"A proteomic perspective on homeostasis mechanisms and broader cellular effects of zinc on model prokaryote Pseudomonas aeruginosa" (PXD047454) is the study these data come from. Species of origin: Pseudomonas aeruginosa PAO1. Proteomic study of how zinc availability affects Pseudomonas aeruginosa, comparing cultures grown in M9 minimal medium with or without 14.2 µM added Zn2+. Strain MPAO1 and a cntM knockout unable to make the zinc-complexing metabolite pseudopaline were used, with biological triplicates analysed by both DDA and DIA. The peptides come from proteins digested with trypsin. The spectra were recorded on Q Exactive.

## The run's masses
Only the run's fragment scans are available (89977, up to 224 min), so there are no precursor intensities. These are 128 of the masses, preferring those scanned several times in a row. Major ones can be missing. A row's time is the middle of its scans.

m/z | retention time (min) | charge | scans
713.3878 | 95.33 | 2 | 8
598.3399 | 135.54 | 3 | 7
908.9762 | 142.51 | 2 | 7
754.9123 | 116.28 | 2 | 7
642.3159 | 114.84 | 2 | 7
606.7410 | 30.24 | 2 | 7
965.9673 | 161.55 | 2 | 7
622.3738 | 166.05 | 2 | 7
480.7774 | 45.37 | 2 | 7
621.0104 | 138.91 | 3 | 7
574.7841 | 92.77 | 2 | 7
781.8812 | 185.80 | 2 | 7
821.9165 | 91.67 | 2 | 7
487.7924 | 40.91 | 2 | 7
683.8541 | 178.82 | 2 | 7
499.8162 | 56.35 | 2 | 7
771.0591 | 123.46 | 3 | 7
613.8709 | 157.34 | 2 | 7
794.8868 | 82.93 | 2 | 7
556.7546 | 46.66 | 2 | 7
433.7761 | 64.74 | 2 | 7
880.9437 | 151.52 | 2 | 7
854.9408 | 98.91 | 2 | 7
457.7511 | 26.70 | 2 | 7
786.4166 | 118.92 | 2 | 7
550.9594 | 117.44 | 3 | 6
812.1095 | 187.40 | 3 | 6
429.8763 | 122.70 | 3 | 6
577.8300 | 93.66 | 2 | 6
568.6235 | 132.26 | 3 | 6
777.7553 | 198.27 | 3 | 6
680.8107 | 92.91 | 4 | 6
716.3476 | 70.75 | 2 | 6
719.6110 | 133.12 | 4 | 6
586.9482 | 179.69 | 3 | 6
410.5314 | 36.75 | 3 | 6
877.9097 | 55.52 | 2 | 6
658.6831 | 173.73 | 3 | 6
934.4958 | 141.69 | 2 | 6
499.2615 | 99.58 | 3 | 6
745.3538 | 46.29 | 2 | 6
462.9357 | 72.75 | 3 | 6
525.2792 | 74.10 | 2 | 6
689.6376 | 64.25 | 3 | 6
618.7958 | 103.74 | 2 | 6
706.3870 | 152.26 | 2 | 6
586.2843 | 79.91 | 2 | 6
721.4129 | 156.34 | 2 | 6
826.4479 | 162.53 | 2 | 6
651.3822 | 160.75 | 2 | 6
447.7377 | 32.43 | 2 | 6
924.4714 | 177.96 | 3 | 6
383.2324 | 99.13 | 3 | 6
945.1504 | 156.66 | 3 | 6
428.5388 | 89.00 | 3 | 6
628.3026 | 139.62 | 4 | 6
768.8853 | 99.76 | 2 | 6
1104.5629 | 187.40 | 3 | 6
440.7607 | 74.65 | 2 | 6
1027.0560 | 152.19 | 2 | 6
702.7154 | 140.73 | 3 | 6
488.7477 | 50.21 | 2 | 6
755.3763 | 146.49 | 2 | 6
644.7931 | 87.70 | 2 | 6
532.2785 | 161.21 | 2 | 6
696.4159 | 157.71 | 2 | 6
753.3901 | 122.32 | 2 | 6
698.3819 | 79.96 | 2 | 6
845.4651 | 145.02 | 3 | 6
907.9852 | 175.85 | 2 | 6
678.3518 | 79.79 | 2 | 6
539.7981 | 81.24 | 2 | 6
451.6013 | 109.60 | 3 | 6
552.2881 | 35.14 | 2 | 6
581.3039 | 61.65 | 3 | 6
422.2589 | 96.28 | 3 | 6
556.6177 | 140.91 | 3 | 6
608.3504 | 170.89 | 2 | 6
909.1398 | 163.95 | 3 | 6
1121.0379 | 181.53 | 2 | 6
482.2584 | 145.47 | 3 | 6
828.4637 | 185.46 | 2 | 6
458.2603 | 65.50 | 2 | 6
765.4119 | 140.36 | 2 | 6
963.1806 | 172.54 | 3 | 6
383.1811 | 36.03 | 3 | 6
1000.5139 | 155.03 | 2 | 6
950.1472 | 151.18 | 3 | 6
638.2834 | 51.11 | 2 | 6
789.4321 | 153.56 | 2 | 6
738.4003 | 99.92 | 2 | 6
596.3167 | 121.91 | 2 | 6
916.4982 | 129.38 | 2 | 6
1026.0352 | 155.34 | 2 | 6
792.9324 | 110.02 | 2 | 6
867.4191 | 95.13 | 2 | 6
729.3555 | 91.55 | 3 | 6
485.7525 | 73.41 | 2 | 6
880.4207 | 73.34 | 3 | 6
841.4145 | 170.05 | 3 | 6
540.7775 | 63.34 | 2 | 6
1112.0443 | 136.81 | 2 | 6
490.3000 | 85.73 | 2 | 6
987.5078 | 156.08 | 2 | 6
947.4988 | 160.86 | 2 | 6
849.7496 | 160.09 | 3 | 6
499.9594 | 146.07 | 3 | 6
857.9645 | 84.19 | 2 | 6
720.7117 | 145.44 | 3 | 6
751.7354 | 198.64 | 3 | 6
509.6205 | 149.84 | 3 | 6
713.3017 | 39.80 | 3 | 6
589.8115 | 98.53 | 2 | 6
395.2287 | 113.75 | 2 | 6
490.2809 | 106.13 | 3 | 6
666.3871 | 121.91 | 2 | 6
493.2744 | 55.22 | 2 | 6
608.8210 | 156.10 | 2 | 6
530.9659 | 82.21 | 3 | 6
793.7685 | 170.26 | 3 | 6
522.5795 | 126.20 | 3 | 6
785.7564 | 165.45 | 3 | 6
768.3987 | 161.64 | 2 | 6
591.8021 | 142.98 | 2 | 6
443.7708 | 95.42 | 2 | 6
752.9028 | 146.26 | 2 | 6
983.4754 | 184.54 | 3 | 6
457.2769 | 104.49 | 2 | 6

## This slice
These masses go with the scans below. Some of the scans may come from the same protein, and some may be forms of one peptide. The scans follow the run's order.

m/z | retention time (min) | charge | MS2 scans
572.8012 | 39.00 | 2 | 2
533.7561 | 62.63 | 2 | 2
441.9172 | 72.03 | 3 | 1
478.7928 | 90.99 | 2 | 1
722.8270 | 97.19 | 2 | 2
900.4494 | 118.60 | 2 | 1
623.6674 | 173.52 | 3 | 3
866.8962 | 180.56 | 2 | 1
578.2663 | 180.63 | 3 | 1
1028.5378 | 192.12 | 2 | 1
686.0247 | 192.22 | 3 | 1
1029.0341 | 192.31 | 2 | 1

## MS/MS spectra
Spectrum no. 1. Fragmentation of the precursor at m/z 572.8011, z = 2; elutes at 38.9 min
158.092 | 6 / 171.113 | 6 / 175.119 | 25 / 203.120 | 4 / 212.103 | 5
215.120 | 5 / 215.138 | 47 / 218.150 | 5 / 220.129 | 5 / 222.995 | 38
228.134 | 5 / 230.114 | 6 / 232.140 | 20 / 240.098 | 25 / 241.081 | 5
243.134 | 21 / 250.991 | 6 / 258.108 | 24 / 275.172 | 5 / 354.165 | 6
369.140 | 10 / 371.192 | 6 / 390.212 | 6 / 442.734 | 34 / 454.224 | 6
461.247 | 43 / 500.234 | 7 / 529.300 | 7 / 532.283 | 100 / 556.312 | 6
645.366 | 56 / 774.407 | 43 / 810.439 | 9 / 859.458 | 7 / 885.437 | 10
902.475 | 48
Peak assignments:
175.12	y1
390.21	y3
461.25	y4
532.28	y5
645.37	y6
774.41	y7
902.48	y8
243.13	b2
371.19	b3
500.23	b4
158.09	y1-NH3
885.44	y8-NH3
442.73	y8-H2O(2+)
354.17	b3-NH3
215.14	a2
230.11	int. EQ-CO
240.10	int. EQ-H2O
258.11	int. EQ
Proposed sequence: LEQEIAAQSR - 99%
From: Haem-oxygenase-associated N-terminal helices domain-containing protein (PA3518, Q9HY91)

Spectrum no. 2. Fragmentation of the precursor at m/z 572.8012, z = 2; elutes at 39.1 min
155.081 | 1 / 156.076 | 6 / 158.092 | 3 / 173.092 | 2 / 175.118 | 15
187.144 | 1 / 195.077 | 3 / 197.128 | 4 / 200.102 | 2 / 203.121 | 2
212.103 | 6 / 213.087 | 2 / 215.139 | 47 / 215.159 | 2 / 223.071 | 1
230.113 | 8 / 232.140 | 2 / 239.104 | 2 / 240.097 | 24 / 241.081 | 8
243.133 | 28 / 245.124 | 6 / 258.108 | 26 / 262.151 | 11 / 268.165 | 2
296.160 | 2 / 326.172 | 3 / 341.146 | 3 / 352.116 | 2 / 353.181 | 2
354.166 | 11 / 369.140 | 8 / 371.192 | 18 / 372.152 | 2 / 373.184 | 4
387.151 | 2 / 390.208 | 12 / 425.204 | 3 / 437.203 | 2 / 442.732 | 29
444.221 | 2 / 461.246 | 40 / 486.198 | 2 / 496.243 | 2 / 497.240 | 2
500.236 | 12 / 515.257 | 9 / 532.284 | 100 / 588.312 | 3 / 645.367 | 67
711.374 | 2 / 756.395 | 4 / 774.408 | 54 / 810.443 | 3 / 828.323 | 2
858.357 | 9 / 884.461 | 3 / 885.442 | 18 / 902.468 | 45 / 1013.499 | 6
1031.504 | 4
The same precursor as scan 1 and at about the same time. Shared peaks include that scan's b4, y1, y3, y4, y5, y6, y7 and y8.
Peak assignments:
175.12	y1
262.15	y2
390.21	y3
461.25	y4
532.28	y5
645.37	y6
774.41	y7
902.47	y8
1031.50	y9
243.13	b2
371.19	b3
500.24	b4
158.09	y1-NH3
245.12	y2-NH3
373.18	y3-NH3
444.22	y4-NH3
515.26	y5-NH3
756.40	y7-H2O
884.46	y8-H2O
885.44	y8-NH3
442.73	y8-H2O(2+)
1013.50	y9-H2O
353.18	b3-H2O
354.17	b3-NH3
215.14	a2
200.10	int. AQ
230.11	int. EQ-CO
240.10	int. EQ-H2O
258.11	int. EQ
369.14	int. EQE-H2O
387.15	int. EQE
Proposed sequence: LEQEIAAQSR - 99%
From: Haem-oxygenase-associated N-terminal helices domain-containing protein (PA3518, Q9HY91)

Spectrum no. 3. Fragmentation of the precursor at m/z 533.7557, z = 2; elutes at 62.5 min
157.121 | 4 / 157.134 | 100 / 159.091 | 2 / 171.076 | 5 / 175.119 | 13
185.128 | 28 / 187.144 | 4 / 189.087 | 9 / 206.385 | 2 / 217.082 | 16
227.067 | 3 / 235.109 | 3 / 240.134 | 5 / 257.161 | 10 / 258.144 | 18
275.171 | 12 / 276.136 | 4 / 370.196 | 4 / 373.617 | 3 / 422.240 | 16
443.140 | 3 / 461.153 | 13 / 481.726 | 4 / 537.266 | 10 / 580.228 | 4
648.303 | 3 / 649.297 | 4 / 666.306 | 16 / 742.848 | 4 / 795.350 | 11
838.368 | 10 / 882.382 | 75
Peak assignments:
275.17	y2
422.24	y3
537.27	y4
666.31	y5
795.35	y6
882.38	y7
185.13	b2
257.16	y2-H2O
258.14	y2-NH3
648.30	y5-H2O
157.13	a2
189.09	int. SE-CO
217.08	int. SE
276.14	int. FQ
461.15	int. SEED
Proposed sequence: ALSEEDFQK - 99%
From: Haem-oxygenase-associated N-terminal helices domain-containing protein (PA3518, Q9HY91)

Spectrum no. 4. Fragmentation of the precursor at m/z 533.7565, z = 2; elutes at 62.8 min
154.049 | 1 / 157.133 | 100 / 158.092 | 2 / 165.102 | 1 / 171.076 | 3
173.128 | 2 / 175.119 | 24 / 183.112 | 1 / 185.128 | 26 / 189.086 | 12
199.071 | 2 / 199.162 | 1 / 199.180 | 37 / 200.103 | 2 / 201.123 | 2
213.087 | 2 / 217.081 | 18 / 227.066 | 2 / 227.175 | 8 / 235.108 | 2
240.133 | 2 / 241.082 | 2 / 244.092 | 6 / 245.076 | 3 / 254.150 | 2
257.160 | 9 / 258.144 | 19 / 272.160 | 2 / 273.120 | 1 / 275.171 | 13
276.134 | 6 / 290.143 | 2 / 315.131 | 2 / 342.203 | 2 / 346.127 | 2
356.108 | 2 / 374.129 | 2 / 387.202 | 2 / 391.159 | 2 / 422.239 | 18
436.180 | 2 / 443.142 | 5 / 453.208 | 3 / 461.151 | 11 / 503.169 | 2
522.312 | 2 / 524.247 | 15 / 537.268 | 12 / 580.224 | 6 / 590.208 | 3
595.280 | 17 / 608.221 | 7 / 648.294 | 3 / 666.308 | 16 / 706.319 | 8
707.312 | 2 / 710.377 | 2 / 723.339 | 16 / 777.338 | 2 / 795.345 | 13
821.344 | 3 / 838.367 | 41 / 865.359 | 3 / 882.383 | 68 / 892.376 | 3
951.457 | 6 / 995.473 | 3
The same precursor as scan 3 and at about the same time. Recurring here: that scan's b2, y2, y3, y4, y5, y6 and y7.
Peak assignments:
275.17	y2
422.24	y3
537.27	y4
666.31	y5
795.35	y6
882.38	y7
995.47	y8
185.13	b2
272.16	b3
257.16	y2-H2O
258.14	y2-NH3
648.29	y5-H2O
777.34	y6-H2O
865.36	y7-NH3
254.15	b3-H2O
157.13	a2
173.13	int. LS-CO
183.11	int. LS-H2O
189.09	int. SE-CO
199.07	int. SE-H2O
201.12	int. LS
217.08	int. SE
227.07	int. ED-H2O
245.08	int. ED
276.13	int. FQ
346.13	int. SEE
391.16	int. DFQ
461.15	int. SEED
Proposed sequence: ALSEEDFQK - 99%
From: Haem-oxygenase-associated N-terminal helices domain-containing protein (PA3518, Q9HY91)
Probably co-isolated: LLDQAAYDR/2 at m/z 532.77, with y1 175.12, b2 227.18, y2 290.14, b3 342.20, y3 453.21, y4 524.25, y5 595.28, y6 723.34, y7 838.37, y8 951.46

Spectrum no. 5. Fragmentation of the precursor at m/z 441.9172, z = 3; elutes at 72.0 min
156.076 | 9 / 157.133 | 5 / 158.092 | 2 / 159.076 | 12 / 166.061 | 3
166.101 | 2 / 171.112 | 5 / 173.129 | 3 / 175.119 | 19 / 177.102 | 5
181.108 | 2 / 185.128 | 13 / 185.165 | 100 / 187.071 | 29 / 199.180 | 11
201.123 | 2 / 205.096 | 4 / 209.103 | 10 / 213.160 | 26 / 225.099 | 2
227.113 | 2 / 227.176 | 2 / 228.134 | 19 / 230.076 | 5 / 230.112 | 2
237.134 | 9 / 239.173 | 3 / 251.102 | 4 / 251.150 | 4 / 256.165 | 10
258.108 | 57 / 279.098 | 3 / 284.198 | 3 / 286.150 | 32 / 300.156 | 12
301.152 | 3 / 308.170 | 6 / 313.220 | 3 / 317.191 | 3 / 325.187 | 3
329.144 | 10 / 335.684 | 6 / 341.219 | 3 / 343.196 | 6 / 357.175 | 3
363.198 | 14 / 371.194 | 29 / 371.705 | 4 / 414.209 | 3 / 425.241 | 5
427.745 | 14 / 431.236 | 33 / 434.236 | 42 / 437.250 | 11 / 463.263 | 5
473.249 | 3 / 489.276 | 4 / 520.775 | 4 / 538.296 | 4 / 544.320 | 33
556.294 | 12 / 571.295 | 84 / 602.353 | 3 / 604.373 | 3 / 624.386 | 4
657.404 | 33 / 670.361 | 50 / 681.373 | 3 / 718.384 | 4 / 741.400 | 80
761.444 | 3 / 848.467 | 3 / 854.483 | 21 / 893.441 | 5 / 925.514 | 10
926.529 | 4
Peak assignments:
175.12	y1
363.20	y3
434.24	y4
571.30	y5
286.15	y5(2+)
670.36	y6
335.68	y6(2+)
741.40	y7
854.48	y8
427.75	y8(2+)
925.51	y9
463.26	y9(2+)
520.78	y10(2+)
556.29	y11(2+)
213.16	b2
284.20	b3
158.09	y1-NH3
185.17	a2
157.13	int. AL-CO
159.08	int. AD-CO
171.11	int. VA
181.11	int. HA-CO
185.13	int. AL
187.07	int. AD
209.10	int. HA
237.13	int. VH
256.17	int. ALA
258.11	int. ADA
300.16	int. DAL
308.17	int. AVH
357.18	int. VADA
371.19	int. ADAL
Proposed sequence: IVADALAVHATSR - 99%
From: Haem-oxygenase-associated N-terminal helices domain-containing protein (PA3518, Q9HY91)
Probably co-isolated: GGILINAAR/2 at m/z 442.77, with b3 228.13, y3 317.19, b4 341.22, y4 431.24, y5 544.32, y6 657.40

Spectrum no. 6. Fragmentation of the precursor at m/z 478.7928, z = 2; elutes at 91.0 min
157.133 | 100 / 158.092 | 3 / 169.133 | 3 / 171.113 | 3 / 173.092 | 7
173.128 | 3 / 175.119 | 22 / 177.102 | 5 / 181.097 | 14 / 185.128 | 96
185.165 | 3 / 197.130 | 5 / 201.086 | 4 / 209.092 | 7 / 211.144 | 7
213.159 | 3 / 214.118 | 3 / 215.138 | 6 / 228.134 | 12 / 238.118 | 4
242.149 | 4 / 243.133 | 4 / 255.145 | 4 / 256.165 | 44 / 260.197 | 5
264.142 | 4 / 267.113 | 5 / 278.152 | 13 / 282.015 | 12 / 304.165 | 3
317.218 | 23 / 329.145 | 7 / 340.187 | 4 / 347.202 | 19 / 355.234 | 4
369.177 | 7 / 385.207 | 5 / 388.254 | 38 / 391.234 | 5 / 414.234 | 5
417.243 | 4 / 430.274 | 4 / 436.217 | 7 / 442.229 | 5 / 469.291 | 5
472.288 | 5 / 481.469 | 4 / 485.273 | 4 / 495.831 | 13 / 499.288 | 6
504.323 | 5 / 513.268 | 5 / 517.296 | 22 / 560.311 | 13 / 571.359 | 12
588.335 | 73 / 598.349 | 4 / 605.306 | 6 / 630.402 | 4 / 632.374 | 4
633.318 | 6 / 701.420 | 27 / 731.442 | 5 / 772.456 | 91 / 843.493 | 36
Peak assignments:
260.20	y2
317.22	y3
388.25	y4
517.30	y5
588.34	y6
701.42	y7
772.46	y8
843.49	y9
185.13	b2
256.17	b3
499.29	y5-H2O
157.13	a2
171.11	int. GL
173.09	int. AE-CO
201.09	int. AE
242.15	int. AGL
329.15	int. AEAG
385.21	int. ALAE
Proposed sequence: LAALAEAGLK - 99%
From: Haem-oxygenase-associated N-terminal helices domain-containing protein (PA3518, Q9HY91)

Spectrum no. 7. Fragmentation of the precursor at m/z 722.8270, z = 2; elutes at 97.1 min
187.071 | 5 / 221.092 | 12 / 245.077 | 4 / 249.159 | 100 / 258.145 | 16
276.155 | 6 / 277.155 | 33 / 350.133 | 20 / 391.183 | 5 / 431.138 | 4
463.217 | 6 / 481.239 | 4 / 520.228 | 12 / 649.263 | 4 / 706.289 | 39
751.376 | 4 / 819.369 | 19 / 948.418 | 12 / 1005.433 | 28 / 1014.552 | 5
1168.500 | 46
Peak assignments:
276.16	y2
391.18	y3
520.23	y4
649.26	y5
706.29	y6
819.37	y7
948.42	y8
1005.43	y9
1168.50	y10
277.16	b2
258.15	y2-H2O
249.16	a2
187.07	int. GE
221.09	int. YG
245.08	int. ED
350.13	int. YGE
431.14	int. GEED
463.22	int. LYGE
Proposed sequence: YLYGELGEEDEK - 99%
From: Haem-oxygenase-associated N-terminal helices domain-containing protein (PA3518, Q9HY91)

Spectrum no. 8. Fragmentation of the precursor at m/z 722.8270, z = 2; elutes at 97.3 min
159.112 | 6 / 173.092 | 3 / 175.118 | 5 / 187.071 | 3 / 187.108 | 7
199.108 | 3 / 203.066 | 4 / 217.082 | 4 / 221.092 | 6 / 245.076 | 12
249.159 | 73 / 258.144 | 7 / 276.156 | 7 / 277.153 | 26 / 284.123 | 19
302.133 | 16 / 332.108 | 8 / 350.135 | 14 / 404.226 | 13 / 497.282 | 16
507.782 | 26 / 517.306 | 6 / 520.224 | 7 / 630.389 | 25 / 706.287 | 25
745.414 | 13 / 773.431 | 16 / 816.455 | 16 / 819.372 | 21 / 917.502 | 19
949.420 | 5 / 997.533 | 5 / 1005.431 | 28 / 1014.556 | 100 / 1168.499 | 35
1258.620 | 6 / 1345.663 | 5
The same precursor as scan 7 and at about the same time. The peaks in common include scan 7's b2, y2, y4, y6, y7, y9 and y10.
Peak assignments:
276.16	y2
520.22	y4
706.29	y6
819.37	y7
1005.43	y9
1168.50	y10
277.15	b2
258.14	y2-H2O
249.16	a2
350.14	int. YGE
Proposed sequence: YLYGELGEEDEK - 99%
From: Haem-oxygenase-associated N-terminal helices domain-containing protein (PA3518, Q9HY91)

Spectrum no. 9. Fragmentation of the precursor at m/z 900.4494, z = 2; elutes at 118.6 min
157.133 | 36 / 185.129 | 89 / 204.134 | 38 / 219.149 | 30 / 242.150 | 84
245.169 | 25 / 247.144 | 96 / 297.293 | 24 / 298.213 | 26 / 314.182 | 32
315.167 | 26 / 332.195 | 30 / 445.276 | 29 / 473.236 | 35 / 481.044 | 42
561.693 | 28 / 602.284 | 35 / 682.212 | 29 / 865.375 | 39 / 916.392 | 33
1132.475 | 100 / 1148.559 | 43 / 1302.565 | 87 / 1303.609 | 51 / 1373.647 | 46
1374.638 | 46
Peak assignments:
473.24	y3
602.28	y4
916.39	y7
1132.48	y9
1302.57	y11
1373.65	y12
185.13	b2
298.21	b3
157.13	a2
242.15	int. LQ
Proposed sequence: ALLQAGLSEDQAEYYK with an M+1 precursor - 99%
From: Haem-oxygenase-associated N-terminal helices domain-containing protein (PA3518, Q9HY91)

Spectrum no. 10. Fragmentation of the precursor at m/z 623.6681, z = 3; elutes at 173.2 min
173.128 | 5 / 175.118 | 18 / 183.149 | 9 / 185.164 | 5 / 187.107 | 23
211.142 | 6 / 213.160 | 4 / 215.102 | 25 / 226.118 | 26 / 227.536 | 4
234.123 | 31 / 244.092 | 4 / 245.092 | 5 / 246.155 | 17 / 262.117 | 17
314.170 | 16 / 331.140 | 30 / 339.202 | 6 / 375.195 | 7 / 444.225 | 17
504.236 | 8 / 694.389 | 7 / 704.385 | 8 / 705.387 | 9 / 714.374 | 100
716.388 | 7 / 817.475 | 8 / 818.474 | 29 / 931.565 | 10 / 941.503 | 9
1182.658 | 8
Peak assignments:
175.12	y1
246.16	y2
375.20	y3
504.24	y4
714.37	y6
941.50	y8
1182.66	y10
704.39	y12(2+)
262.12	b2
245.09	b2-NH3
331.14	b3-H2O
444.23	b4-H2O
234.12	a2
183.15	int. LP-CO
211.14	int. LP
226.12	int. PQ
339.20	int. LPQ
694.39	int. PQLQNL
Proposed sequence: NFSLPQLQNLPIEEAR - 99%
From: Haem-oxygenase-associated N-terminal helices domain-containing protein (PA3518, Q9HY91)

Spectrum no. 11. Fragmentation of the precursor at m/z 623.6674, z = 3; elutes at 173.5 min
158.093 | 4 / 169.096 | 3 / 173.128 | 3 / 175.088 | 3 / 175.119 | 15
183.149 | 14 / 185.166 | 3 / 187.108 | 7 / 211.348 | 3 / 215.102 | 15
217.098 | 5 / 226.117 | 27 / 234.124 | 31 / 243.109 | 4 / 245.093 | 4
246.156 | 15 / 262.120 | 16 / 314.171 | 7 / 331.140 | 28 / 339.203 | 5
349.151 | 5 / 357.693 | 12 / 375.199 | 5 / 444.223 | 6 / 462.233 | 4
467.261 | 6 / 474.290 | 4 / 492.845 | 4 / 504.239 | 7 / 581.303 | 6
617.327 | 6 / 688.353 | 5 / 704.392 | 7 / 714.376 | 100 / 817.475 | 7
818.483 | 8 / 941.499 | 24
Same precursor as scan 10 and at about the same time. Recurring here: scan 10's b2, y1, y2, y3, y4, y6, y8 and y12(2+).
Peak assignments:
175.12	y1
246.16	y2
375.20	y3
504.24	y4
617.33	y5
714.38	y6
357.69	y6(2+)
941.50	y8
704.39	y12(2+)
262.12	b2
349.15	b3
462.23	b4
158.09	y1-NH3
245.09	b2-NH3
331.14	b3-H2O
444.22	b4-H2O
234.12	a2
226.12	int. PQ
243.11	int. QN
339.20	int. LPQ
467.26	int. PQLQ
581.30	int. PQLQN
Proposed sequence: NFSLPQLQNLPIEEAR - 99%
From: Haem-oxygenase-associated N-terminal helices domain-containing protein (PA3518, Q9HY91)

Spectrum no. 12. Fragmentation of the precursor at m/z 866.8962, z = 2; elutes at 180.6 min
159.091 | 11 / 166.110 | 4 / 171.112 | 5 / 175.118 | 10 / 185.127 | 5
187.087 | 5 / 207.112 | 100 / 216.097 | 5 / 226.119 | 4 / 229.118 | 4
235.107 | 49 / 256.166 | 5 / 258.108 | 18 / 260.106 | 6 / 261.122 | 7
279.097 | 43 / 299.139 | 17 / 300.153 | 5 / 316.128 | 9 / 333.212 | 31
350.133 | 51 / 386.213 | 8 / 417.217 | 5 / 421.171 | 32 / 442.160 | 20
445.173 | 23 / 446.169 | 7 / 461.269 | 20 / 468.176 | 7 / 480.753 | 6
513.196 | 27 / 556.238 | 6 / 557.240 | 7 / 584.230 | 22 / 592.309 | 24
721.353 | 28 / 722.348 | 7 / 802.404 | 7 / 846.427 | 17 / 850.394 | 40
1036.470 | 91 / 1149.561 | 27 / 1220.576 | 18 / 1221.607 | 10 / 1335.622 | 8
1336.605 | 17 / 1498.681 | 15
Peak assignments:
333.21	y3
461.27	y4
592.31	y5
721.35	y6
850.39	y7
1036.47	y8
1149.56	y9
1335.62	y11
1498.68	y12
235.11	b2
513.20	b4
584.23	b5
207.11	a2
556.24	a5
185.13	int. AI
216.10	int. QS
260.11	int. MQ
279.10	int. YD
300.15	int. DAI
316.13	int. WE
350.13	int. YDA
442.16	int. YYD
445.17	int. WEE
159.09	imm(W)
Proposed sequence: AYYDAIWEEMQSVK - 99%
From: Haem-oxygenase-associated N-terminal helices domain-containing protein (PA3518, Q9HY91)

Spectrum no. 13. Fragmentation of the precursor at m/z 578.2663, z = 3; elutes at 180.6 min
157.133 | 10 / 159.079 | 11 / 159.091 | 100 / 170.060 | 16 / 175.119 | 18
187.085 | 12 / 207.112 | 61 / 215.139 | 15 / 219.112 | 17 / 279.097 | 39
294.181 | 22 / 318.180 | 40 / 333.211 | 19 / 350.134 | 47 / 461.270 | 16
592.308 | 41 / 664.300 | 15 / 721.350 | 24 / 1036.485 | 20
Same neutral mass as scan 12, in a different charge state and at about the same time. The peaks in common include that scan's y3, y4, y5 and y6.
Peak assignments:
333.21	y3
461.27	y4
592.31	y5
721.35	y6
207.11	a2
279.10	int. YD
350.13	int. YDA
159.09	imm(W)
Proposed sequence: AYYDAIWEEMQSVK - 90%
From: Haem-oxygenase-associated N-terminal helices domain-containing protein (PA3518, Q9HY91)

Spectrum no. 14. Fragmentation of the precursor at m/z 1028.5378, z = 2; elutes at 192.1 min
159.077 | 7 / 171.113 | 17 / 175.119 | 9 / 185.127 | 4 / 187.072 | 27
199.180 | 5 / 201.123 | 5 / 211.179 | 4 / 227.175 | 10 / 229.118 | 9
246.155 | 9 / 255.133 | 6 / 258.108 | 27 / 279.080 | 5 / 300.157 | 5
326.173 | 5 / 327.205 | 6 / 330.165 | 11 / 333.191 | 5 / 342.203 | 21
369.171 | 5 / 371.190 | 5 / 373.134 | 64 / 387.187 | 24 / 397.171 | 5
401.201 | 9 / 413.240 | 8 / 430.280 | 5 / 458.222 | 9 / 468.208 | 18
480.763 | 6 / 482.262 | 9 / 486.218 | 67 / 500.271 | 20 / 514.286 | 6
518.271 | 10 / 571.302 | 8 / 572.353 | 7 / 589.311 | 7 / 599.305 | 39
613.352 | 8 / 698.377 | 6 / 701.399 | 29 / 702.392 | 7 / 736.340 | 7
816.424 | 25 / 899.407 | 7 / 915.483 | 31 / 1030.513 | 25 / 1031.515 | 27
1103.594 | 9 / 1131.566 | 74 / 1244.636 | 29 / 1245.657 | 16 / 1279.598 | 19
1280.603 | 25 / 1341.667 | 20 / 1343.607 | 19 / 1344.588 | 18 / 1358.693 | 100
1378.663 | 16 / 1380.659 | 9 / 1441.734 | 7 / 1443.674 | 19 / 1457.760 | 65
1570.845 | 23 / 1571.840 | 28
Peak assignments:
175.12	y1
246.16	y2
430.28	y4
572.35	y6
701.40	y7
816.42	y8
915.48	y9
1030.51	y10
1131.57	y11
1244.64	y12
1358.69	y13
1457.76	y14
1570.85	y15
187.07	b2
258.11	b3
373.13	b4
486.22	b5
599.31	b6
698.38	b7
1341.67	y13-NH3
468.21	b5-H2O
159.08	a2
458.22	a5
185.13	int. AL
199.18	int. LL-CO
201.12	int. DL-CO
227.18	int. LL
229.12	int. DL
300.16	int. ADL
327.21	int. LVN
330.17	int. LTD
342.20	int. DLL
371.19	int. AADL
413.24	int. ADLL
1031.52	y10+i
1571.84	y15+i
Proposed sequence: DAADLLVNLTDVDEAAALAR - 90%
From: Haem-oxygenase-associated N-terminal helices domain-containing protein (PA3518, Q9HY91)

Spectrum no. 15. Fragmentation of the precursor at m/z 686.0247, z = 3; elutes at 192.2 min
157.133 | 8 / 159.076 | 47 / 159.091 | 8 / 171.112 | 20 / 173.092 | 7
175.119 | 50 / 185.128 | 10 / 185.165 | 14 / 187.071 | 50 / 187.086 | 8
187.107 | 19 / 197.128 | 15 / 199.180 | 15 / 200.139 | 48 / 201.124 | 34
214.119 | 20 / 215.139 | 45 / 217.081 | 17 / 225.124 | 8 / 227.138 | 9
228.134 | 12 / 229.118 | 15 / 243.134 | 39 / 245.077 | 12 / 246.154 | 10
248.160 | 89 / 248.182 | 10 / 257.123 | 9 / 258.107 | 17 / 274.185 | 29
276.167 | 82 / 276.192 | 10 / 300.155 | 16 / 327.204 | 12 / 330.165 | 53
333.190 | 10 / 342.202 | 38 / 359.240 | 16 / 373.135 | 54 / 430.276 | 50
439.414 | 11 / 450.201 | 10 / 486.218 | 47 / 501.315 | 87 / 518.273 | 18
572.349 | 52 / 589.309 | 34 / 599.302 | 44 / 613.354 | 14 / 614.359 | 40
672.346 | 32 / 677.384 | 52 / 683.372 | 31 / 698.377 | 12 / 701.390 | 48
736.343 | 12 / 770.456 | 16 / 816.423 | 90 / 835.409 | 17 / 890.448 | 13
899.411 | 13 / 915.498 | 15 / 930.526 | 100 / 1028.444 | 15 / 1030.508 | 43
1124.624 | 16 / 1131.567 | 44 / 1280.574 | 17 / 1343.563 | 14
The same neutral mass as scan 14, at another charge and at about the same time. Recurring here: scan 14's y2, y4, y6, y7, y8, y9, y10 and y11.
Peak assignments:
175.12	y1
246.15	y2
359.24	y3
430.28	y4
501.32	y5
572.35	y6
701.39	y7
816.42	y8
915.50	y9
1030.51	y10
1131.57	y11
187.07	b2
258.11	b3
373.14	b4
486.22	b5
599.30	b6
698.38	b7
683.37	y7-H2O
342.20	y7-H2O(2+)
159.08	a2
157.13	int. AL-CO
185.13	int. AL
197.13	int. LT-H2O
200.14	int. NL-CO
201.12	int. DL-CO
214.12	int. VN
215.14	int. LT
217.08	int. TD
228.13	int. NL
229.12	int. DL
245.08	int. DE
300.16	int. ADL
327.20	int. LVN
330.17	int. LTD
Proposed sequence: DAADLLVNLTDVDEAAALAR - 99%
From: Haem-oxygenase-associated N-terminal helices domain-containing protein (PA3518, Q9HY91)

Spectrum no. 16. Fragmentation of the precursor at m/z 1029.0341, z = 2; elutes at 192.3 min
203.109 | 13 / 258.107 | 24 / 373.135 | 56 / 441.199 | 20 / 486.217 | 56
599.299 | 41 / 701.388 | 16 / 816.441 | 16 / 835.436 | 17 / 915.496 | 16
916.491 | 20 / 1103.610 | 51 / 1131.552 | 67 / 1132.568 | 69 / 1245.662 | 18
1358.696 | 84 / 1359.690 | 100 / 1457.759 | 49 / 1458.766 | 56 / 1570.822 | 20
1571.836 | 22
Peak assignments:
701.39	y7
915.50	y9
1131.55	y11
1358.70	y13
1457.76	y14
1570.82	y15
258.11	b3
373.14	b4
486.22	b5
599.30	b6
916.49	y9+i
1359.69	y13+i
1458.77	y14+i
1571.84	y15+i
Proposed sequence: DAADLLVNLTDVDEAAALAR with an M+1 precursor - 90%
From: Haem-oxygenase-associated N-terminal helices domain-containing protein (PA3518, Q9HY91)

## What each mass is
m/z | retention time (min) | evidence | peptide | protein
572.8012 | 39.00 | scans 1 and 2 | LEQEIAAQSR | Haem-oxygenase-associated N-terminal helices domain-containing protein (Q9HY91)
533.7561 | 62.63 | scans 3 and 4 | ALSEEDFQK | Haem-oxygenase-associated N-terminal helices domain-containing protein (Q9HY91)
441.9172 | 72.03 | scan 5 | IVADALAVHATSR | Haem-oxygenase-associated N-terminal helices domain-containing protein (Q9HY91)
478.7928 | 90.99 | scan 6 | LAALAEAGLK | Haem-oxygenase-associated N-terminal helices domain-containing protein (Q9HY91)
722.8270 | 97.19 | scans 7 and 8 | YLYGELGEEDEK | Haem-oxygenase-associated N-terminal helices domain-containing protein (Q9HY91)
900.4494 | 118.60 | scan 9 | ALLQAGLSEDQAEYYK with an M+1 precursor | Haem-oxygenase-associated N-terminal helices domain-containing protein (Q9HY91)
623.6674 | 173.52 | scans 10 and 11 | NFSLPQLQNLPIEEAR | Haem-oxygenase-associated N-terminal helices domain-containing protein (Q9HY91)
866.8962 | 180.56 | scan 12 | AYYDAIWEEMQSVK | Haem-oxygenase-associated N-terminal helices domain-containing protein (Q9HY91)
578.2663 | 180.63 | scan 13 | AYYDAIWEEMQSVK | Haem-oxygenase-associated N-terminal helices domain-containing protein (Q9HY91)
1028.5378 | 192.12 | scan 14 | DAADLLVNLTDVDEAAALAR | Haem-oxygenase-associated N-terminal helices domain-containing protein (Q9HY91)
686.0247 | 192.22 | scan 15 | DAADLLVNLTDVDEAAALAR | Haem-oxygenase-associated N-terminal helices domain-containing protein (Q9HY91)
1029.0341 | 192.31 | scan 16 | DAADLLVNLTDVDEAAALAR with an M+1 precursor | Haem-oxygenase-associated N-terminal helices domain-containing protein (Q9HY91)

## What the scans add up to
- Scans 1, 2, 3, 4, 5, 6, 7, 8, 9, 10, 11, 12, 13, 14, 15 and 16: 9 peptides of Haem-oxygenase-associated N-terminal helices domain-containing protein (PA3518, Q9HY91). These scans cover residues 5-33, 42-51, 102-110, 112-121, 157-188, 257-272 and 315-328 of its 328 residues.